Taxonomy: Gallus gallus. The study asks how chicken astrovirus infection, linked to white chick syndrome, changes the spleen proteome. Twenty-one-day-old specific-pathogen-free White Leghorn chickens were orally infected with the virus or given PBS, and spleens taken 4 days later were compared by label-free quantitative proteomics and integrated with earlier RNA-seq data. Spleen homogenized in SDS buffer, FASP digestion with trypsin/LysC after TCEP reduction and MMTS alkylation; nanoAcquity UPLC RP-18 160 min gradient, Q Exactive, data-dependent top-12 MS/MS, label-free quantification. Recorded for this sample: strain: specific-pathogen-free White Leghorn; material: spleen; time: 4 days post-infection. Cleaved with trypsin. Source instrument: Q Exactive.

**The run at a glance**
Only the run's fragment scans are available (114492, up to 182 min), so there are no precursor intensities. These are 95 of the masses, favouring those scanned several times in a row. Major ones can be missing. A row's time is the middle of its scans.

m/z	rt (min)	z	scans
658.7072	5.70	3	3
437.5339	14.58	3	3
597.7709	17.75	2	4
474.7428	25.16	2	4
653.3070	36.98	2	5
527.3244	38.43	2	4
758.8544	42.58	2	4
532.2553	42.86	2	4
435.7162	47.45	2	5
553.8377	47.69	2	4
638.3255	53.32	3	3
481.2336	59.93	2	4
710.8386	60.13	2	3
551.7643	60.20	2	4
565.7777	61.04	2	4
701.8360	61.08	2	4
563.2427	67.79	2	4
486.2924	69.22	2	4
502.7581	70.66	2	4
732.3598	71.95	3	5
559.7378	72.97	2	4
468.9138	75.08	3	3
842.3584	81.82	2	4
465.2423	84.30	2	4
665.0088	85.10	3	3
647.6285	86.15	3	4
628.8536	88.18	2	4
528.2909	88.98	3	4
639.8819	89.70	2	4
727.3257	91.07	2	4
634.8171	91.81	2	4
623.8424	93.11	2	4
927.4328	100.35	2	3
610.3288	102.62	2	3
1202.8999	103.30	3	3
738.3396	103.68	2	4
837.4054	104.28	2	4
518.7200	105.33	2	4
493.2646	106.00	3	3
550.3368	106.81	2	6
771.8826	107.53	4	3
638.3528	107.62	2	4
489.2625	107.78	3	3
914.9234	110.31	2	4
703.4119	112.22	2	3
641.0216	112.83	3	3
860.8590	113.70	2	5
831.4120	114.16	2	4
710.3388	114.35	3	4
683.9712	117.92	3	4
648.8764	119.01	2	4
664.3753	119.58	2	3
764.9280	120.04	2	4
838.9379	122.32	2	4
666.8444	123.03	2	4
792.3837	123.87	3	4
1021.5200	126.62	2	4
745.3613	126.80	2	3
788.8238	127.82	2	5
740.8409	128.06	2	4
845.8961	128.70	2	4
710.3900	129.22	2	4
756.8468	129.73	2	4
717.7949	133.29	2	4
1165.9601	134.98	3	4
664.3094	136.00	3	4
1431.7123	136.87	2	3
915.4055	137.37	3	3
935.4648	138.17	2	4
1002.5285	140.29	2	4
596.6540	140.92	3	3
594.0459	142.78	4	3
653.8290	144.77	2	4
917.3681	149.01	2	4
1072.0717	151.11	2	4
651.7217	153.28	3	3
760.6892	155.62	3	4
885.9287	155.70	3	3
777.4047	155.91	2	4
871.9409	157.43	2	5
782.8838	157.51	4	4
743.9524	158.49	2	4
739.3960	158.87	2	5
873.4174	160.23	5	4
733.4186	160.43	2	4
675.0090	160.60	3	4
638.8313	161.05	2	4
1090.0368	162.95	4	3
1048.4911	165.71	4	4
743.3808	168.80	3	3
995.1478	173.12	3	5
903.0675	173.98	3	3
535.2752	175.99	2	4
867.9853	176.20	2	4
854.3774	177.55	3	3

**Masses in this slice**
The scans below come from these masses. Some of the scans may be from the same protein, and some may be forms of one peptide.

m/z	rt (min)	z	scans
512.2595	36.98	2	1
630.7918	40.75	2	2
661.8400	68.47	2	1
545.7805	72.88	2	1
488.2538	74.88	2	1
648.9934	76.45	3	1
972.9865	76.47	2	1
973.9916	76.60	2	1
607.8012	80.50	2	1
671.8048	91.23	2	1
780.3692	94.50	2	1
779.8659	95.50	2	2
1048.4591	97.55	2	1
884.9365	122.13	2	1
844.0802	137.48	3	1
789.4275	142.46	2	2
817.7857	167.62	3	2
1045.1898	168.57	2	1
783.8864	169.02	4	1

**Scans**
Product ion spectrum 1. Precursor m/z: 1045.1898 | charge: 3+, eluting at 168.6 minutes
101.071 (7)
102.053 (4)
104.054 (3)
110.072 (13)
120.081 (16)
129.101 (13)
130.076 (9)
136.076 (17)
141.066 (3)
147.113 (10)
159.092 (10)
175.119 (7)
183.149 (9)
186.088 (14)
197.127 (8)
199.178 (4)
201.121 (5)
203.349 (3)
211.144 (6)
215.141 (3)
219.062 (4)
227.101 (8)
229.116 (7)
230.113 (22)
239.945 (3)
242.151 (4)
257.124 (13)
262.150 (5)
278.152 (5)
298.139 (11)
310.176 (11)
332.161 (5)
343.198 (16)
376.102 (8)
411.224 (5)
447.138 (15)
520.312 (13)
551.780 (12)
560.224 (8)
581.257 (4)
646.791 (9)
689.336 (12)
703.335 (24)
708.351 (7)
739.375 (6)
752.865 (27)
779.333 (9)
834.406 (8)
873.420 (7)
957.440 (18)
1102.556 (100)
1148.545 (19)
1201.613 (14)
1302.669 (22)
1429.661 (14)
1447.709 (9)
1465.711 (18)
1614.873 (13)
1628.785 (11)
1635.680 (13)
Best candidate: NAAWHKPGWDELVYYTVPLIQEMESR isolated at M+1
ID confidence: 90%
Peak labels: [(101.071, "immonium Q"), (104.054, "immonium M"), (110.072, "immonium H"), (136.076, "immonium Y"), (159.092, "immonium W"), (175.119, "y_1"), (183.149, "PL-28 internal"), (186.088, "b_2"), (197.127, "VP internal"), (201.121, "TV internal"), (211.144, "PL internal"), (242.151, "IQ internal"), (257.124, "b_3"), (262.150, "y_2"), (551.780, "y_9^2"), (646.791, "b_11^2"), (703.335, "b_12^2"), (708.351, "b_6"), (752.865, "b_13^2"), (779.333, "y_6"), (834.406, "b_14^2"), (957.440, "b_16-18^2"), (1102.556, "y_9"), (1201.613, "y_10"), (1302.669, "y_11"), (1447.709, "y_12-18"), (1465.711, "y_12"), (1628.785, "y_13")]

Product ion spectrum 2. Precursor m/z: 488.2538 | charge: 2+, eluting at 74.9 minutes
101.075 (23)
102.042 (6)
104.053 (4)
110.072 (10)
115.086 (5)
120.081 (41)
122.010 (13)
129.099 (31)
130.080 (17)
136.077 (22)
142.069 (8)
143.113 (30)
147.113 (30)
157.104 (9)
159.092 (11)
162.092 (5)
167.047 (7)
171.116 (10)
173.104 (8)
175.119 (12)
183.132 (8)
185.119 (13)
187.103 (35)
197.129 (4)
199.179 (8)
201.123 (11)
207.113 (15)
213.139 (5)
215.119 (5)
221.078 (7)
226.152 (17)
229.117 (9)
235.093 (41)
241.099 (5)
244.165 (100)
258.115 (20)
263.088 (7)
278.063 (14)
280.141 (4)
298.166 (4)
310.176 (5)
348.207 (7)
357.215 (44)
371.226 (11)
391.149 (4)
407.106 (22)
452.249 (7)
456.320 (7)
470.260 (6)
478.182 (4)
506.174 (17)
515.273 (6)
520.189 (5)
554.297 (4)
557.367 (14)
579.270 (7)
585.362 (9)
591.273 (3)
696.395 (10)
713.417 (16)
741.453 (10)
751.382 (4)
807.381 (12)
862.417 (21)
Best candidate: LC[Methylthio]QEVLPK
ID confidence: 99%
Peak labels: [(147.113, "y_1"), (235.093, "a_2"), (244.165, "y_2"), (263.088, "b_2"), (348.207, "y_6-18^2"), (357.215, "y_6^2"), (391.149, "b_3"), (407.106, "C[Methylthio]QE internal"), (456.320, "y_4"), (470.260, "QEVL internal"), (506.174, "C[Methylthio]QEV internal"), (520.189, "b_4"), (585.362, "y_5"), (696.395, "y_6-17"), (713.417, "y_6"), (862.417, "y_7")]

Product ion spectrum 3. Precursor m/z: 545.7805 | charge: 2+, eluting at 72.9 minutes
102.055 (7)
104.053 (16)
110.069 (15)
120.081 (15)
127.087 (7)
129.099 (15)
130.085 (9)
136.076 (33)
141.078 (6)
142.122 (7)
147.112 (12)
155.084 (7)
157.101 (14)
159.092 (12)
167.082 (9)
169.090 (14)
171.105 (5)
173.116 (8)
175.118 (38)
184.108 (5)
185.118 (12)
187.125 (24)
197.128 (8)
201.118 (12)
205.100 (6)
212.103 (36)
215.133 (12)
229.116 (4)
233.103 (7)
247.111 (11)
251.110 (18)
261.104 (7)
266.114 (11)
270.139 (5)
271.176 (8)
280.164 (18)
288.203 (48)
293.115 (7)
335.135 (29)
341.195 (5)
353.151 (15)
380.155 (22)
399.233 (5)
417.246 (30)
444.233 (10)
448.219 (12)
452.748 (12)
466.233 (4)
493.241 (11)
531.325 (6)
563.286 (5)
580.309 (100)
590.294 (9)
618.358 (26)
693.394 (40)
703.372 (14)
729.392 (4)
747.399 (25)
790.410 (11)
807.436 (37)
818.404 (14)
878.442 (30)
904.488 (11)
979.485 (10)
Best candidate: EGPNIYELR
ID confidence: 99%
Peak labels: [(102.055, "a_1"), (136.076, "immonium Y"), (175.118, "y_1"), (184.108, "PN-28 internal"), (212.103, "PN internal"), (266.114, "b_3-18"), (271.176, "y_2-17"), (288.203, "y_2"), (293.115, "YE internal"), (380.155, "b_4-18"), (399.233, "y_3-18"), (417.246, "y_3"), (444.233, "y_7-17^2"), (452.748, "y_7^2"), (493.241, "b_5-18"), (563.286, "y_4-17"), (580.309, "y_4"), (693.394, "y_5"), (790.410, "y_6-17"), (807.436, "y_6"), (904.488, "y_7")]

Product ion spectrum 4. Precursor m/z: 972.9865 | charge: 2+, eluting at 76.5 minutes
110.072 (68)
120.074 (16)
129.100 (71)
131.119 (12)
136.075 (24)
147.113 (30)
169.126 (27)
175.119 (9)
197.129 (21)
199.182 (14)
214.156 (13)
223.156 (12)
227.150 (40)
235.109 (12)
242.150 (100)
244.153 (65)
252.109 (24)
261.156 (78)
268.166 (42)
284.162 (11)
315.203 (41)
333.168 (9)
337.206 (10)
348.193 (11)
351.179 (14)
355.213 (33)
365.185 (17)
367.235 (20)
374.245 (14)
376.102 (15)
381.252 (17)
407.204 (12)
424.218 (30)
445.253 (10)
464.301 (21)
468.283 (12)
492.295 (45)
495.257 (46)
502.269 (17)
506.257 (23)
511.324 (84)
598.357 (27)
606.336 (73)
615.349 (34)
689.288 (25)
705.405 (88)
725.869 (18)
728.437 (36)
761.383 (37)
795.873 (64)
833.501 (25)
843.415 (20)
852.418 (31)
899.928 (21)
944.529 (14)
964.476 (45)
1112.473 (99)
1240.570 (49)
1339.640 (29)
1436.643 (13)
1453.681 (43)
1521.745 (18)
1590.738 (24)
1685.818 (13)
Best candidate: LQIHNVKPEC[Methylthio]LEAYNK
ID confidence: 99%
Peak labels: [(110.072, "immonium H"), (136.075, "immonium Y"), (147.113, "y_1"), (214.156, "a_2"), (235.109, "AY internal"), (242.150, "b_2"), (252.109, "HN internal"), (261.156, "y_2"), (351.179, "HNV internal"), (376.102, "PEC[Methylthio] internal"), (424.218, "y_3"), (464.301, "a_4"), (492.295, "b_4"), (495.257, "y_4"), (606.336, "b_5"), (705.405, "b_6"), (725.869, "b_12^2"), (761.383, "b_13^2"), (795.873, "y_13^2"), (833.501, "b_7"), (843.415, "y_14-18^2"), (852.418, "y_14^2"), (899.928, "b_15^2"), (964.476, "p-17^2"), (1112.473, "y_9"), (1240.570, "y_10"), (1339.640, "y_11"), (1436.643, "y_12-17"), (1453.681, "y_12"), (1521.745, "b_13"), (1590.738, "y_13"), (1685.818, "y_14-18")]

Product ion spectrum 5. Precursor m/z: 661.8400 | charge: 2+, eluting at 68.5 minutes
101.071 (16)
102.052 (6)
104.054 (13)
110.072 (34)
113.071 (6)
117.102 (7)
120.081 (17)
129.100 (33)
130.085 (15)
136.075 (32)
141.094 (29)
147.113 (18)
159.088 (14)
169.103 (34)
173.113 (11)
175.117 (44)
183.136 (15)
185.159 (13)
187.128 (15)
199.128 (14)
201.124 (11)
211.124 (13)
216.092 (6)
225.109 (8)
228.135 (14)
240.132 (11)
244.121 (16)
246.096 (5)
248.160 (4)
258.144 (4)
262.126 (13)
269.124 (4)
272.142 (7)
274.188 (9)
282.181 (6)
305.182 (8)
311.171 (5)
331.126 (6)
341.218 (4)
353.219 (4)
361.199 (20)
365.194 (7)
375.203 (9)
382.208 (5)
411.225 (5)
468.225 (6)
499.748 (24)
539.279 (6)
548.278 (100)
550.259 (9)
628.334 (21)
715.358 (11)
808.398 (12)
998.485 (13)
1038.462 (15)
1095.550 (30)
Best candidate: VQPPWSPPEGTK
ID confidence: 99%
Peak labels: [(101.071, "immonium Q"), (130.085, "y_1-17"), (147.113, "y_1"), (228.135, "b_2"), (248.160, "y_2"), (305.182, "y_3"), (468.225, "PPWS internal"), (499.748, "y_9^2"), (539.279, "y_10-18^2"), (548.278, "y_10^2"), (628.334, "y_6"), (715.358, "y_7"), (998.485, "y_9"), (1095.550, "y_10")]

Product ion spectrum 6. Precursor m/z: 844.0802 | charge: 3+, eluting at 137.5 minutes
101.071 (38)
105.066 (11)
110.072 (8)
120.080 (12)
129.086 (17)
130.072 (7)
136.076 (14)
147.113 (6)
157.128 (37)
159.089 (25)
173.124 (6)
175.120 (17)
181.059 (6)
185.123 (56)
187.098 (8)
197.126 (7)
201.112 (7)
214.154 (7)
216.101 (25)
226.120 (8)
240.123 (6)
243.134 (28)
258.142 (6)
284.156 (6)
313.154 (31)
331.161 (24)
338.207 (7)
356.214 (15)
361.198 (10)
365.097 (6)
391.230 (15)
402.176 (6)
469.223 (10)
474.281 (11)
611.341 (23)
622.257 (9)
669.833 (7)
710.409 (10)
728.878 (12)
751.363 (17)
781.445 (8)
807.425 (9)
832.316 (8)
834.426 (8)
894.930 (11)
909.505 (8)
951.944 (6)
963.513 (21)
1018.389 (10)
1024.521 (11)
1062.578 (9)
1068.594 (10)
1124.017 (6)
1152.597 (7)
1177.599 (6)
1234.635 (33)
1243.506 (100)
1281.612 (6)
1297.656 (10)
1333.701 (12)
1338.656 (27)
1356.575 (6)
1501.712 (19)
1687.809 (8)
Best candidate: ALVGTWNTWYGEQDQAVHLWR
ID confidence: 99%
Peak labels: [(101.071, "immonium Q"), (110.072, "immonium H"), (136.076, "immonium Y"), (159.089, "immonium W"), (175.120, "y_1"), (258.142, "VGT internal"), (361.198, "y_2"), (391.230, "y_6^2"), (402.176, "TWN internal"), (474.281, "y_3"), (611.341, "y_4"), (669.833, "y_11^2"), (710.409, "y_5"), (751.363, "y_12^2"), (781.445, "y_6"), (894.930, "y_14^2"), (909.505, "y_7"), (951.944, "y_15^2"), (1024.521, "y_8"), (1124.017, "y_18^2"), (1152.597, "y_9"), (1281.612, "y_10"), (1338.656, "y_11"), (1501.712, "y_12"), (1687.809, "y_13")]

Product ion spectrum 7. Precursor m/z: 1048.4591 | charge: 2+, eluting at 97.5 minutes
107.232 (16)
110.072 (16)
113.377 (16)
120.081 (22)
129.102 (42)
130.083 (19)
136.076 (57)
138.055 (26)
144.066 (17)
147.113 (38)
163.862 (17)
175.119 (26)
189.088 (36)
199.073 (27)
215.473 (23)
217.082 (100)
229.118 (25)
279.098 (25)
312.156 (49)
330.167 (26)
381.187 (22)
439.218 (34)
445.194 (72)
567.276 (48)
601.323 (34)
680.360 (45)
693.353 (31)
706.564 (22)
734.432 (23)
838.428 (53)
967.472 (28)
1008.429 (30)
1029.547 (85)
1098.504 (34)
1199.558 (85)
Best candidate: DTLDYSSNTMESAIQYEK isolated at M+1
ID confidence: 75%
Alternatives: DTLDYSSN[Deamidated]TMESAIQYEK (25%)
Peak labels, taking the likeliest candidate: [(129.102, "y_1-18"), (136.076, "immonium Y"), (147.113, "y_1"), (189.088, "a_2"), (199.073, "b_2-18"), (217.082, "b_2"), (229.118, "LD internal"), (279.098, "DY internal"), (312.156, "b_3-18"), (330.167, "b_3"), (439.218, "y_3"), (445.194, "b_4"), (567.276, "y_4"), (680.360, "y_5"), (838.428, "y_7"), (967.472, "y_8"), (1098.504, "y_9"), (1199.558, "y_10")]

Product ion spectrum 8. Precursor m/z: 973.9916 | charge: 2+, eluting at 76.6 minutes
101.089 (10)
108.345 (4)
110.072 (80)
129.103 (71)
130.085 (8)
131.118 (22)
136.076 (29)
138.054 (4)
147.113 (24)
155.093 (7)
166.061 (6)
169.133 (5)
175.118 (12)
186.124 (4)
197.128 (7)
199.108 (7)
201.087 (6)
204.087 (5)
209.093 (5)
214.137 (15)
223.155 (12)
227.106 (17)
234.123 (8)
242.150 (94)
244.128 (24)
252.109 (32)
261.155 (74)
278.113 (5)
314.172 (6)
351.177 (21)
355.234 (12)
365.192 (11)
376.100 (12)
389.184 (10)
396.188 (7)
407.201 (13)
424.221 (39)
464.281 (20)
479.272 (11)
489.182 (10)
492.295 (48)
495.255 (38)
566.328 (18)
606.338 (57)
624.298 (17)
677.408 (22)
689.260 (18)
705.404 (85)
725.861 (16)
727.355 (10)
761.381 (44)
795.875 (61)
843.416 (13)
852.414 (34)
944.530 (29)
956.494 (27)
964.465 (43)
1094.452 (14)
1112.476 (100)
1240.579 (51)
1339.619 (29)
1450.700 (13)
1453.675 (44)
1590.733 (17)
Best candidate: LQIHNVKPEC[Methylthio]LEAYNK isolated at M+2
ID confidence: 99%
Peak labels: [(110.072, "immonium H"), (129.103, "y_1-18"), (130.085, "y_1-17"), (136.076, "immonium Y"), (147.113, "y_1"), (201.087, "EA internal"), (242.150, "b_2"), (244.128, "y_2-17"), (252.109, "HN internal"), (261.155, "y_2"), (278.113, "YN internal"), (314.172, "LEA internal"), (351.177, "HNV internal"), (355.234, "b_3"), (365.192, "IHN internal"), (376.100, "PEC[Methylthio] internal"), (424.221, "y_3"), (479.272, "HNVK internal"), (489.182, "PEC[Methylthio]L internal"), (492.295, "b_4"), (495.255, "y_4"), (606.338, "b_5"), (624.298, "y_5"), (677.408, "a_6"), (689.260, "PEC[Methylthio]LEA internal"), (705.404, "b_6"), (725.861, "b_12^2"), (761.381, "b_13^2"), (795.875, "y_13^2"), (843.416, "y_14-18^2"), (852.414, "y_14^2"), (964.465, "p-17^2"), (1094.452, "y_9-18"), (1112.476, "y_9"), (1240.579, "y_10"), (1453.675, "y_12"), (1590.733, "y_13")]

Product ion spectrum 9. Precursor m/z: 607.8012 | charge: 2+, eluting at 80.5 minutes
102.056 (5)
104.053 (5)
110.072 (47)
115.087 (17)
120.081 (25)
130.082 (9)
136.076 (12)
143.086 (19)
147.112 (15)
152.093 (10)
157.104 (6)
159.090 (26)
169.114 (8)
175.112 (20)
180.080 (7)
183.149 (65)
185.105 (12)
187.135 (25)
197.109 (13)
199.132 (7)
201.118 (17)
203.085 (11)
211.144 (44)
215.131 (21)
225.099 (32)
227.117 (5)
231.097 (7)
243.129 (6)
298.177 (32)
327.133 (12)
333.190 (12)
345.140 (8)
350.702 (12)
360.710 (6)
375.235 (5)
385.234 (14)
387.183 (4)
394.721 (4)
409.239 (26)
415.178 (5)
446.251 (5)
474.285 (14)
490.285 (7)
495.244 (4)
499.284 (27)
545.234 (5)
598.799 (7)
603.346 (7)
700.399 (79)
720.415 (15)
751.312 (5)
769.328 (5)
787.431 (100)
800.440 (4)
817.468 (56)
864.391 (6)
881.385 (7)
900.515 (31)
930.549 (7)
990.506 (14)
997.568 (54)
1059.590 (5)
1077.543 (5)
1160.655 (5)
Best candidate: HSPNDFALWK
ID confidence: 99%
Peak labels: [(110.072, "immonium H"), (120.081, "immonium F"), (147.112, "y_1"), (159.090, "immonium W"), (225.099, "b_2"), (333.190, "y_2"), (598.799, "p-18^2"), (751.312, "b_7-18"), (769.328, "b_7"), (864.391, "b_8-18"), (990.506, "y_8"), (1077.543, "y_9")]
Likely co-fragmented peptide: LTPLSPEVISR, 2+, precursor 606.35. Ions: y_3 375.235, y_5 603.346, y_6 700.399, y_7 787.431, y_8 900.515, y_9 997.568

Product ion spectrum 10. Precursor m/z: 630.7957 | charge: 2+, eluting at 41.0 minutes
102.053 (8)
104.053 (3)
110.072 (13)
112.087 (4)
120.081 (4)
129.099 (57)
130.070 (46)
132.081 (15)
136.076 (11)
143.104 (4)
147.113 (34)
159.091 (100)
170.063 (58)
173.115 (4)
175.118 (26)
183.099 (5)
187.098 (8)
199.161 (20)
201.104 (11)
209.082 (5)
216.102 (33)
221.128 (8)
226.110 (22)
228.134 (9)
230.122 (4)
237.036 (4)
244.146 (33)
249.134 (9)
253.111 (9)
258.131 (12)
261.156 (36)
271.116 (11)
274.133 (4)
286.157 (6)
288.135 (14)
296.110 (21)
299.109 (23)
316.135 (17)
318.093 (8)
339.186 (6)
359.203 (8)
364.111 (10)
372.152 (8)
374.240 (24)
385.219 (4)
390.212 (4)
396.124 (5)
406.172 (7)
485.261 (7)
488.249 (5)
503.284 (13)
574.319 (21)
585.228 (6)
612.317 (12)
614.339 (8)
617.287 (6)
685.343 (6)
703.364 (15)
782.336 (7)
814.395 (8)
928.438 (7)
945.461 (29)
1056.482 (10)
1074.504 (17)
Best candidate: WENQEAELNK
ID confidence: 99%
Peak labels: [(147.113, "y_1"), (159.091, "immonium W"), (261.156, "y_2"), (288.135, "a_2"), (372.152, "ENQ internal"), (374.240, "y_3"), (503.284, "y_4"), (574.319, "y_5"), (703.364, "y_6"), (814.395, "y_7-17"), (928.438, "y_8-17"), (945.461, "y_8"), (1074.504, "y_9")]

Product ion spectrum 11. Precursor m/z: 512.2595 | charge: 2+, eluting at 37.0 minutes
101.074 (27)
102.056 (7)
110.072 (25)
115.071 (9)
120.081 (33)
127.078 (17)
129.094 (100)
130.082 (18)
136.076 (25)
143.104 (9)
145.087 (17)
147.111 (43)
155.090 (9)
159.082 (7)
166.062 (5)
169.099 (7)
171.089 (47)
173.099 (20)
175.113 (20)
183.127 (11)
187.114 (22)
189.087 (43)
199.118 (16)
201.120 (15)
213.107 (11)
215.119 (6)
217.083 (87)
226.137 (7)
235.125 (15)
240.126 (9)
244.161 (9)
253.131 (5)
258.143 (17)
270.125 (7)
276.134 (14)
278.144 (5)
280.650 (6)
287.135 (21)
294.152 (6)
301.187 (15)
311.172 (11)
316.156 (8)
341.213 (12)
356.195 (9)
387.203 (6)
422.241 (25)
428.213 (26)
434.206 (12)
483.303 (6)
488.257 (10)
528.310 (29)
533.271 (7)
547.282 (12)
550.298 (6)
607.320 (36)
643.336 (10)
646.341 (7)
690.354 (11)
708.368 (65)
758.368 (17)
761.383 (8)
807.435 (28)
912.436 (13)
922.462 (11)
Best candidate: TDVTGQFQK
ID confidence: 99%
Peak labels: [(120.081, "immonium F"), (147.111, "y_1"), (189.087, "a_2"), (217.083, "b_2"), (258.143, "y_2-17"), (287.135, "TGQ internal"), (316.156, "b_3"), (422.241, "y_3"), (434.206, "TGQF internal"), (533.271, "y_4-17"), (550.298, "y_4"), (607.320, "y_5"), (690.354, "y_6-18"), (708.368, "y_6"), (807.435, "y_7"), (922.462, "y_8")]

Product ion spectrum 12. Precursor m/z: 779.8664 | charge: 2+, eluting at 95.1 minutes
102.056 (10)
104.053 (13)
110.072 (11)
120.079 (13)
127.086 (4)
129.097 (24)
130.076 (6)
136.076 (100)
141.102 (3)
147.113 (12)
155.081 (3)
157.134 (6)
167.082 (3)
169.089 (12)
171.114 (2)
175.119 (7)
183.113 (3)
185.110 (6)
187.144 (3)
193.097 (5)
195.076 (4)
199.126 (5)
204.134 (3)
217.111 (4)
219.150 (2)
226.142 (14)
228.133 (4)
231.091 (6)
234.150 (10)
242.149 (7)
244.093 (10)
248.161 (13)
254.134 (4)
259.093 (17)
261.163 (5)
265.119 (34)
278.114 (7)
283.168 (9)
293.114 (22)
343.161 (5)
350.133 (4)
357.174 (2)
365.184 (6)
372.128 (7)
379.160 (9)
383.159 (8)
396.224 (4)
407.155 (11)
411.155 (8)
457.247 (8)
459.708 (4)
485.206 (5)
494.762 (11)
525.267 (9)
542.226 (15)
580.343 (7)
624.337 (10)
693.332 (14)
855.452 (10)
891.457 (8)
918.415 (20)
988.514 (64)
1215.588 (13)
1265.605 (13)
Best candidate: YEGGYPALNEVMSK isolated at M+1
ID confidence: 99%
Peak labels: [(102.056, "immonium E"), (104.053, "immonium M"), (136.076, "immonium Y"), (147.113, "y_1"), (228.133, "LN internal"), (244.093, "NE internal"), (265.119, "a_2"), (278.114, "GGY internal"), (293.114, "b_2"), (343.161, "NEV internal"), (350.133, "b_3"), (357.174, "LNE internal"), (365.184, "y_3"), (379.160, "a_4"), (396.224, "PALN internal"), (407.155, "b_4"), (494.762, "y_9^2"), (525.267, "PALNE internal"), (624.337, "PALNEV internal"), (891.457, "y_8"), (988.514, "y_9"), (1265.605, "y_12")]

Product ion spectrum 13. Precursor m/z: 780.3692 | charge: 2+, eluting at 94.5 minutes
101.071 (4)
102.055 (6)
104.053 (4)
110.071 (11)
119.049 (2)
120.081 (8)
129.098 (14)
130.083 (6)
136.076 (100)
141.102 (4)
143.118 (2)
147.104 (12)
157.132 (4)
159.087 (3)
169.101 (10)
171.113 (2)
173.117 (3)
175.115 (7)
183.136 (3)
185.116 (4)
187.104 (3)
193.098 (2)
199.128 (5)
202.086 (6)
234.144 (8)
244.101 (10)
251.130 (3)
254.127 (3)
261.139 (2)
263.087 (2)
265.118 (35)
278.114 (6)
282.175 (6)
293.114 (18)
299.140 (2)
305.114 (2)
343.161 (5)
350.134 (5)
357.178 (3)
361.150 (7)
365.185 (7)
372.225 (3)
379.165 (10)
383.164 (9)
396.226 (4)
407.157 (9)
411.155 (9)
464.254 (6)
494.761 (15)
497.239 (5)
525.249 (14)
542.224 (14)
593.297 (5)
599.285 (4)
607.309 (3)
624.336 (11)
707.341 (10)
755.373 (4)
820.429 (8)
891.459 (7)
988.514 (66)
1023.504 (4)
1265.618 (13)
Best candidate: YEGGYPALNEVMSK isolated at M+2
ID confidence: 99%
Peak labels: [(102.055, "immonium E"), (104.053, "immonium M"), (136.076, "immonium Y"), (234.144, "y_2"), (265.118, "a_2"), (278.114, "GGY internal"), (293.114, "b_2"), (343.161, "NEV internal"), (350.134, "b_3"), (357.178, "LNE internal"), (365.185, "y_3"), (396.226, "PALN internal"), (407.157, "b_4"), (464.254, "y_4"), (494.761, "y_9^2"), (593.297, "y_5"), (624.336, "PALNEV internal"), (707.341, "y_6"), (820.429, "y_7"), (891.459, "y_8"), (988.514, "y_9"), (1265.618, "y_12")]

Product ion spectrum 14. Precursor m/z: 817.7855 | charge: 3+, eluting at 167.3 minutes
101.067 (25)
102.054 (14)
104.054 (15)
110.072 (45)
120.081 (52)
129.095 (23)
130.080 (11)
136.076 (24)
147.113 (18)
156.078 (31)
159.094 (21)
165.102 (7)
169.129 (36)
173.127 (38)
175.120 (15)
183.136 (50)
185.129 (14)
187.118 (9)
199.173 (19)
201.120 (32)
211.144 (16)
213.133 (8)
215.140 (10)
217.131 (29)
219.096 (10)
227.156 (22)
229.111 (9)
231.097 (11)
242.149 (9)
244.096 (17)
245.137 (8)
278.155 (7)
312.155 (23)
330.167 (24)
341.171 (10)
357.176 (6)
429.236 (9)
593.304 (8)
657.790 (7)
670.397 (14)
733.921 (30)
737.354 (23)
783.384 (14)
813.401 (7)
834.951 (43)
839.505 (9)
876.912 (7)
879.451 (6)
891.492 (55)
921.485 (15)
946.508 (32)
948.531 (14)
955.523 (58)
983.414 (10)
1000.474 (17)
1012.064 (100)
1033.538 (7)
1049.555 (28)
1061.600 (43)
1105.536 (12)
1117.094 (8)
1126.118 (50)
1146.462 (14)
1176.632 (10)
Best candidate: VTEVLQLSDALRDDILPELGVR
ID confidence: 90%
Peak labels: [(102.054, "immonium E"), (173.127, "a_2"), (175.120, "y_1"), (185.129, "AL internal"), (201.120, "b_2"), (211.144, "LP internal"), (231.097, "TE internal"), (242.149, "LQ internal"), (312.155, "b_3-18"), (330.167, "b_3"), (429.236, "b_4"), (670.397, "y_6"), (733.921, "y_13^2"), (834.951, "b_15^2"), (891.492, "b_16^2"), (946.508, "y_17-18^2"), (955.523, "y_17^2"), (1012.064, "y_18^2"), (1061.600, "y_19^2"), (1126.118, "y_20^2"), (1176.632, "y_21^2")]

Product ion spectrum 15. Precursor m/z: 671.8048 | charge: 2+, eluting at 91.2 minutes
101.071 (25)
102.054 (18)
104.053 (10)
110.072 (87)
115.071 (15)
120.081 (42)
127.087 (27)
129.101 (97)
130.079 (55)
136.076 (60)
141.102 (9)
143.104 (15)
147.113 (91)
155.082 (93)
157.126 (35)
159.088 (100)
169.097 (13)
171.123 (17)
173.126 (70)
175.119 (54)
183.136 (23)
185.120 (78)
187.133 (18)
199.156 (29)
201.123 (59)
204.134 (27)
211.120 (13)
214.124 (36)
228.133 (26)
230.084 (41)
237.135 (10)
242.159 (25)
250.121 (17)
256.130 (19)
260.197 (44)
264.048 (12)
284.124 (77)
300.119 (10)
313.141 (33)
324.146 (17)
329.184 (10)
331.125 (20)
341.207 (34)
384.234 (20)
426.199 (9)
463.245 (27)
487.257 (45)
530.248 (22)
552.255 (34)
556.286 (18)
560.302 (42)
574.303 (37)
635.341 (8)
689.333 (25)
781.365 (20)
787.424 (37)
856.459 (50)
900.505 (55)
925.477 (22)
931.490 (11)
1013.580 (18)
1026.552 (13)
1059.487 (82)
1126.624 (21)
Best candidate: PGEPSWDSPWGK
ID confidence: 99%
Peak labels: [(102.054, "immonium E"), (127.087, "a_2"), (129.101, "y_1-18"), (147.113, "y_1"), (155.082, "b_2"), (204.134, "y_2"), (256.130, "a_3"), (284.124, "b_3"), (300.119, "DSP internal"), (487.257, "y_4"), (530.248, "y_9^2"), (556.286, "y_5-18"), (574.303, "y_5"), (689.333, "y_6"), (1059.487, "y_9")]

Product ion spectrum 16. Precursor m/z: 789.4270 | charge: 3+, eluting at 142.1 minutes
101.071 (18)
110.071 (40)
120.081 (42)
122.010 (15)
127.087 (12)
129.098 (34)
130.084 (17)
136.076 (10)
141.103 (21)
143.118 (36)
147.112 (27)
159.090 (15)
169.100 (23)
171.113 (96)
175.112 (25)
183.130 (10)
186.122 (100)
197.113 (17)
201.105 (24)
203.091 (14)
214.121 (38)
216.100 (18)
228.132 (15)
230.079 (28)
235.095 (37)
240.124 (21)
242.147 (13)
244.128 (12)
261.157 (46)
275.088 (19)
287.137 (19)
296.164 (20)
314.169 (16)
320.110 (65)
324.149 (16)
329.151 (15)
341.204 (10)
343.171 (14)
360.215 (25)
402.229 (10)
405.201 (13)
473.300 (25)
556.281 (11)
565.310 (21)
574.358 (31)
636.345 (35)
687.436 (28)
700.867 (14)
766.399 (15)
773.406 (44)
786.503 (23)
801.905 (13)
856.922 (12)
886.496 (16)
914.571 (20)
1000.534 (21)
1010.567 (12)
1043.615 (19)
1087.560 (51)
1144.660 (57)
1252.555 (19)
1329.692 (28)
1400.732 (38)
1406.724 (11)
Best candidate: LGGLPDGTLGREYIRFLEDNK isolated at M+3
ID confidence: 45%
Peak labels: [(120.081, "immonium F"), (130.084, "y_1-17"), (136.076, "immonium Y"), (143.118, "a_2"), (147.112, "y_1"), (171.113, "b_2"), (228.132, "b_3"), (244.128, "y_2-17"), (261.157, "y_2"), (343.171, "GRE internal"), (1329.692, "b_13")]

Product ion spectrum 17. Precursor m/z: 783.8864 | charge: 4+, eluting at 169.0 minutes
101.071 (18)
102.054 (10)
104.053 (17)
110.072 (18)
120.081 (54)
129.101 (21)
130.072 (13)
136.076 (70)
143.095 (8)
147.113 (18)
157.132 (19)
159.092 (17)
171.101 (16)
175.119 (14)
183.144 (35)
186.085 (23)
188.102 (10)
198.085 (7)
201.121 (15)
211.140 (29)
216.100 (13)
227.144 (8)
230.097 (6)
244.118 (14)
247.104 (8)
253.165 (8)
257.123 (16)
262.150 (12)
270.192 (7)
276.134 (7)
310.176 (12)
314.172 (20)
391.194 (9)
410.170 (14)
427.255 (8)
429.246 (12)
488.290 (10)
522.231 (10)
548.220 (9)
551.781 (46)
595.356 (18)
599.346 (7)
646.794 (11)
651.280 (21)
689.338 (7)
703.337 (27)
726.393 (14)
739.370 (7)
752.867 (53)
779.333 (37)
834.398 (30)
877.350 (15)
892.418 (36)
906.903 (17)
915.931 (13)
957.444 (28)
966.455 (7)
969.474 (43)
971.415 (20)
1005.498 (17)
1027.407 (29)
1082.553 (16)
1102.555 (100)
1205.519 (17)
Best candidate: NAAWHKPGWDELVYYTVPLIQEMESR
ID confidence: 99%
Peak labels: [(101.071, "immonium Q"), (102.054, "immonium E"), (104.053, "immonium M"), (110.072, "immonium H"), (136.076, "immonium Y"), (159.092, "immonium W"), (175.119, "y_1"), (186.085, "b_2"), (201.121, "TV internal"), (257.123, "b_3"), (262.150, "y_2"), (391.194, "y_3"), (522.231, "y_4"), (551.781, "y_9^2"), (646.794, "b_11^2"), (651.280, "y_5"), (703.337, "b_12^2"), (752.867, "b_13^2"), (779.333, "y_6"), (834.398, "b_14^2"), (892.418, "y_7"), (915.931, "b_15^2"), (957.444, "b_16-18^2"), (966.455, "b_16^2"), (1005.498, "y_8"), (1102.555, "y_9")]

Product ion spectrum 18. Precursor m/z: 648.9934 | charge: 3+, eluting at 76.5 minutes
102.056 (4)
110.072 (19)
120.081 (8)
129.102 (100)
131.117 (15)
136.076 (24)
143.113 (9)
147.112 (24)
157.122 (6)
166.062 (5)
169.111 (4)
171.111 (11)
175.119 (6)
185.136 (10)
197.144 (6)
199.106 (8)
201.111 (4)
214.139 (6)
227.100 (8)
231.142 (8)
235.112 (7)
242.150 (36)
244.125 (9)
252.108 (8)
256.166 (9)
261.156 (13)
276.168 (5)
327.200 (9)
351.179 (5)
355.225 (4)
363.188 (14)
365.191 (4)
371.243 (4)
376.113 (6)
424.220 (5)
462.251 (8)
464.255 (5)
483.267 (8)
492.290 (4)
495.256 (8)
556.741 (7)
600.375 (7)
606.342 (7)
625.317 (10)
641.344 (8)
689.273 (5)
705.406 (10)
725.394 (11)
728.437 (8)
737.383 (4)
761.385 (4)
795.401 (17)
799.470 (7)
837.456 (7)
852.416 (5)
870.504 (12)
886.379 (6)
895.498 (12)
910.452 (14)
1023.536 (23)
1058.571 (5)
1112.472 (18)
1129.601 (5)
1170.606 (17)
Same neutral mass as scan 4, at another charge and at about the same time. Recurring here: that scan's b_6, b_13^2, y_1, y_2, y_3, y_4, y_9 and y_14^2.
Best candidate: LQIHNVKPEC[Methylthio]LEAYNK
ID confidence: 99%
Peak labels: [(102.056, "immonium E"), (110.072, "immonium H"), (129.102, "y_1-18"), (136.076, "immonium Y"), (147.112, "y_1"), (242.150, "b_2"), (261.156, "y_2"), (351.179, "HNV internal"), (365.191, "IHN internal"), (424.220, "y_3"), (492.290, "b_4"), (495.256, "y_4"), (556.741, "y_9^2"), (606.342, "b_5"), (705.406, "b_6"), (737.383, "y_6"), (761.385, "b_13^2"), (852.416, "y_14^2"), (886.379, "y_7"), (1112.472, "y_9")]
Likely co-fragmented peptide: KFLDGIYVSEK, 2+, precursor 649.85. Ions: y_3 363.188, y_5 625.317, b_7 837.456, y_8 910.452, y_9 1023.536, y_10 1170.606

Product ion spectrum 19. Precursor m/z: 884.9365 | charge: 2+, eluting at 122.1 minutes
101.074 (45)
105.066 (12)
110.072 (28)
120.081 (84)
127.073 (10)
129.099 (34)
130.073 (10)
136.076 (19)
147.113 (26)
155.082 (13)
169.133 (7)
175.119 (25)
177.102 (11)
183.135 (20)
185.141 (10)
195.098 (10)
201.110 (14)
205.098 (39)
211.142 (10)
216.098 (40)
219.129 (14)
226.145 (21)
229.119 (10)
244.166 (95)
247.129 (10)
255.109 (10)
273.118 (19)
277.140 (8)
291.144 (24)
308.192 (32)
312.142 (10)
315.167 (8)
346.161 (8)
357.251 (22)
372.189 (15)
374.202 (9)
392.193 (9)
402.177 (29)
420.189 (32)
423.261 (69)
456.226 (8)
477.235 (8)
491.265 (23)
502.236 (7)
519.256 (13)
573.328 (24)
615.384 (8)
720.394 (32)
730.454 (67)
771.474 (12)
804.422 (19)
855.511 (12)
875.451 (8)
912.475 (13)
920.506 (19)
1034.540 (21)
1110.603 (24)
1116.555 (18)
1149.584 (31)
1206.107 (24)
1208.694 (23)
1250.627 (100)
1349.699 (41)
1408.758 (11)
Best candidate: FGSQVTDNSIFSELPK
ID confidence: 90%
Peak labels: [(120.081, "immonium F"), (147.113, "y_1"), (177.102, "a_2"), (205.098, "b_2"), (216.098, "SQ internal"), (244.166, "y_2"), (255.109, "GSQ-18 internal"), (273.118, "GSQ internal"), (315.167, "SQV internal"), (357.251, "y_3"), (372.189, "GSQV internal"), (392.193, "a_4"), (402.177, "b_4-18"), (420.189, "b_4"), (477.235, "IFSE internal"), (491.265, "a_5"), (502.236, "b_5-17"), (519.256, "b_5"), (573.328, "y_5"), (720.394, "y_6"), (920.506, "y_8"), (1149.584, "y_10"), (1250.627, "y_11"), (1349.699, "y_12")]

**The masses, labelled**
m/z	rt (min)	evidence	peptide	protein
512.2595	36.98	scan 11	TDVTGQFQK	CARS1
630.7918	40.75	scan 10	WENQEAELNK	CARS1
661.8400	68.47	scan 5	VQPPWSPPEGTK	CARS1
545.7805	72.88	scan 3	EGPNIYELR	NIPSNAP2
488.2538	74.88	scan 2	LC[Methylthio]QEVLPK	NIPSNAP2
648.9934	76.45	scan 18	LQIHNVKPEC[Methylthio]LEAYNK	NIPSNAP2
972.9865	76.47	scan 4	LQIHNVKPEC[Methylthio]LEAYNK	NIPSNAP2
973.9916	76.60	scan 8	LQIHNVKPEC[Methylthio]LEAYNK isolated at M+2	NIPSNAP2
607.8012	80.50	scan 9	HSPNDFALWK	CARS1
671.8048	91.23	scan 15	PGEPSWDSPWGK	CARS1
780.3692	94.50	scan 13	YEGGYPALNEVMSK isolated at M+2	NIPSNAP2
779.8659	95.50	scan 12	YEGGYPALNEVMSK isolated at M+1	NIPSNAP2
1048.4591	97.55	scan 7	DTLDYSSNTMESAIQYEK isolated at M+1 (uncertain)	CARS1
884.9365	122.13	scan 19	FGSQVTDNSIFSELPK	CARS1
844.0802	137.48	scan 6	ALVGTWNTWYGEQDQAVHLWR	NIPSNAP2
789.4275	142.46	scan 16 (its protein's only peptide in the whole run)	LGGLPDGTLGREYIRFLEDNK isolated at M+3 (only a guess)	COQ4, if the peptide is right (rests on one peptide)
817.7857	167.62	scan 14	VTEVLQLSDALRDDILPELGVR	CARS1
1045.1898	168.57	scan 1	NAAWHKPGWDELVYYTVPLIQEMESR isolated at M+1	NIPSNAP2
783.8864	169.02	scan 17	NAAWHKPGWDELVYYTVPLIQEMESR	NIPSNAP2

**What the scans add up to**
- Scans 1, 2, 3, 4, 6, 8, 12, 13, 17 and 18: 6 peptides of Nipsnap homolog 2 (NIPSNAP2, F1NZ68). These scans cover residues 122-145, 155-189, 228-236 and 296-321 of its 332 residues.
- Scans 5, 7, 9, 10, 11, 14, 15 and 19: 8 peptides of Cysteine--tRNA ligase, cytoplasmic (CARS1, Q5F408). These scans cover residues 14-25, 202-217, 315-324, 328-339, 440-457, 474-492 and 607-628 of its 748 residues.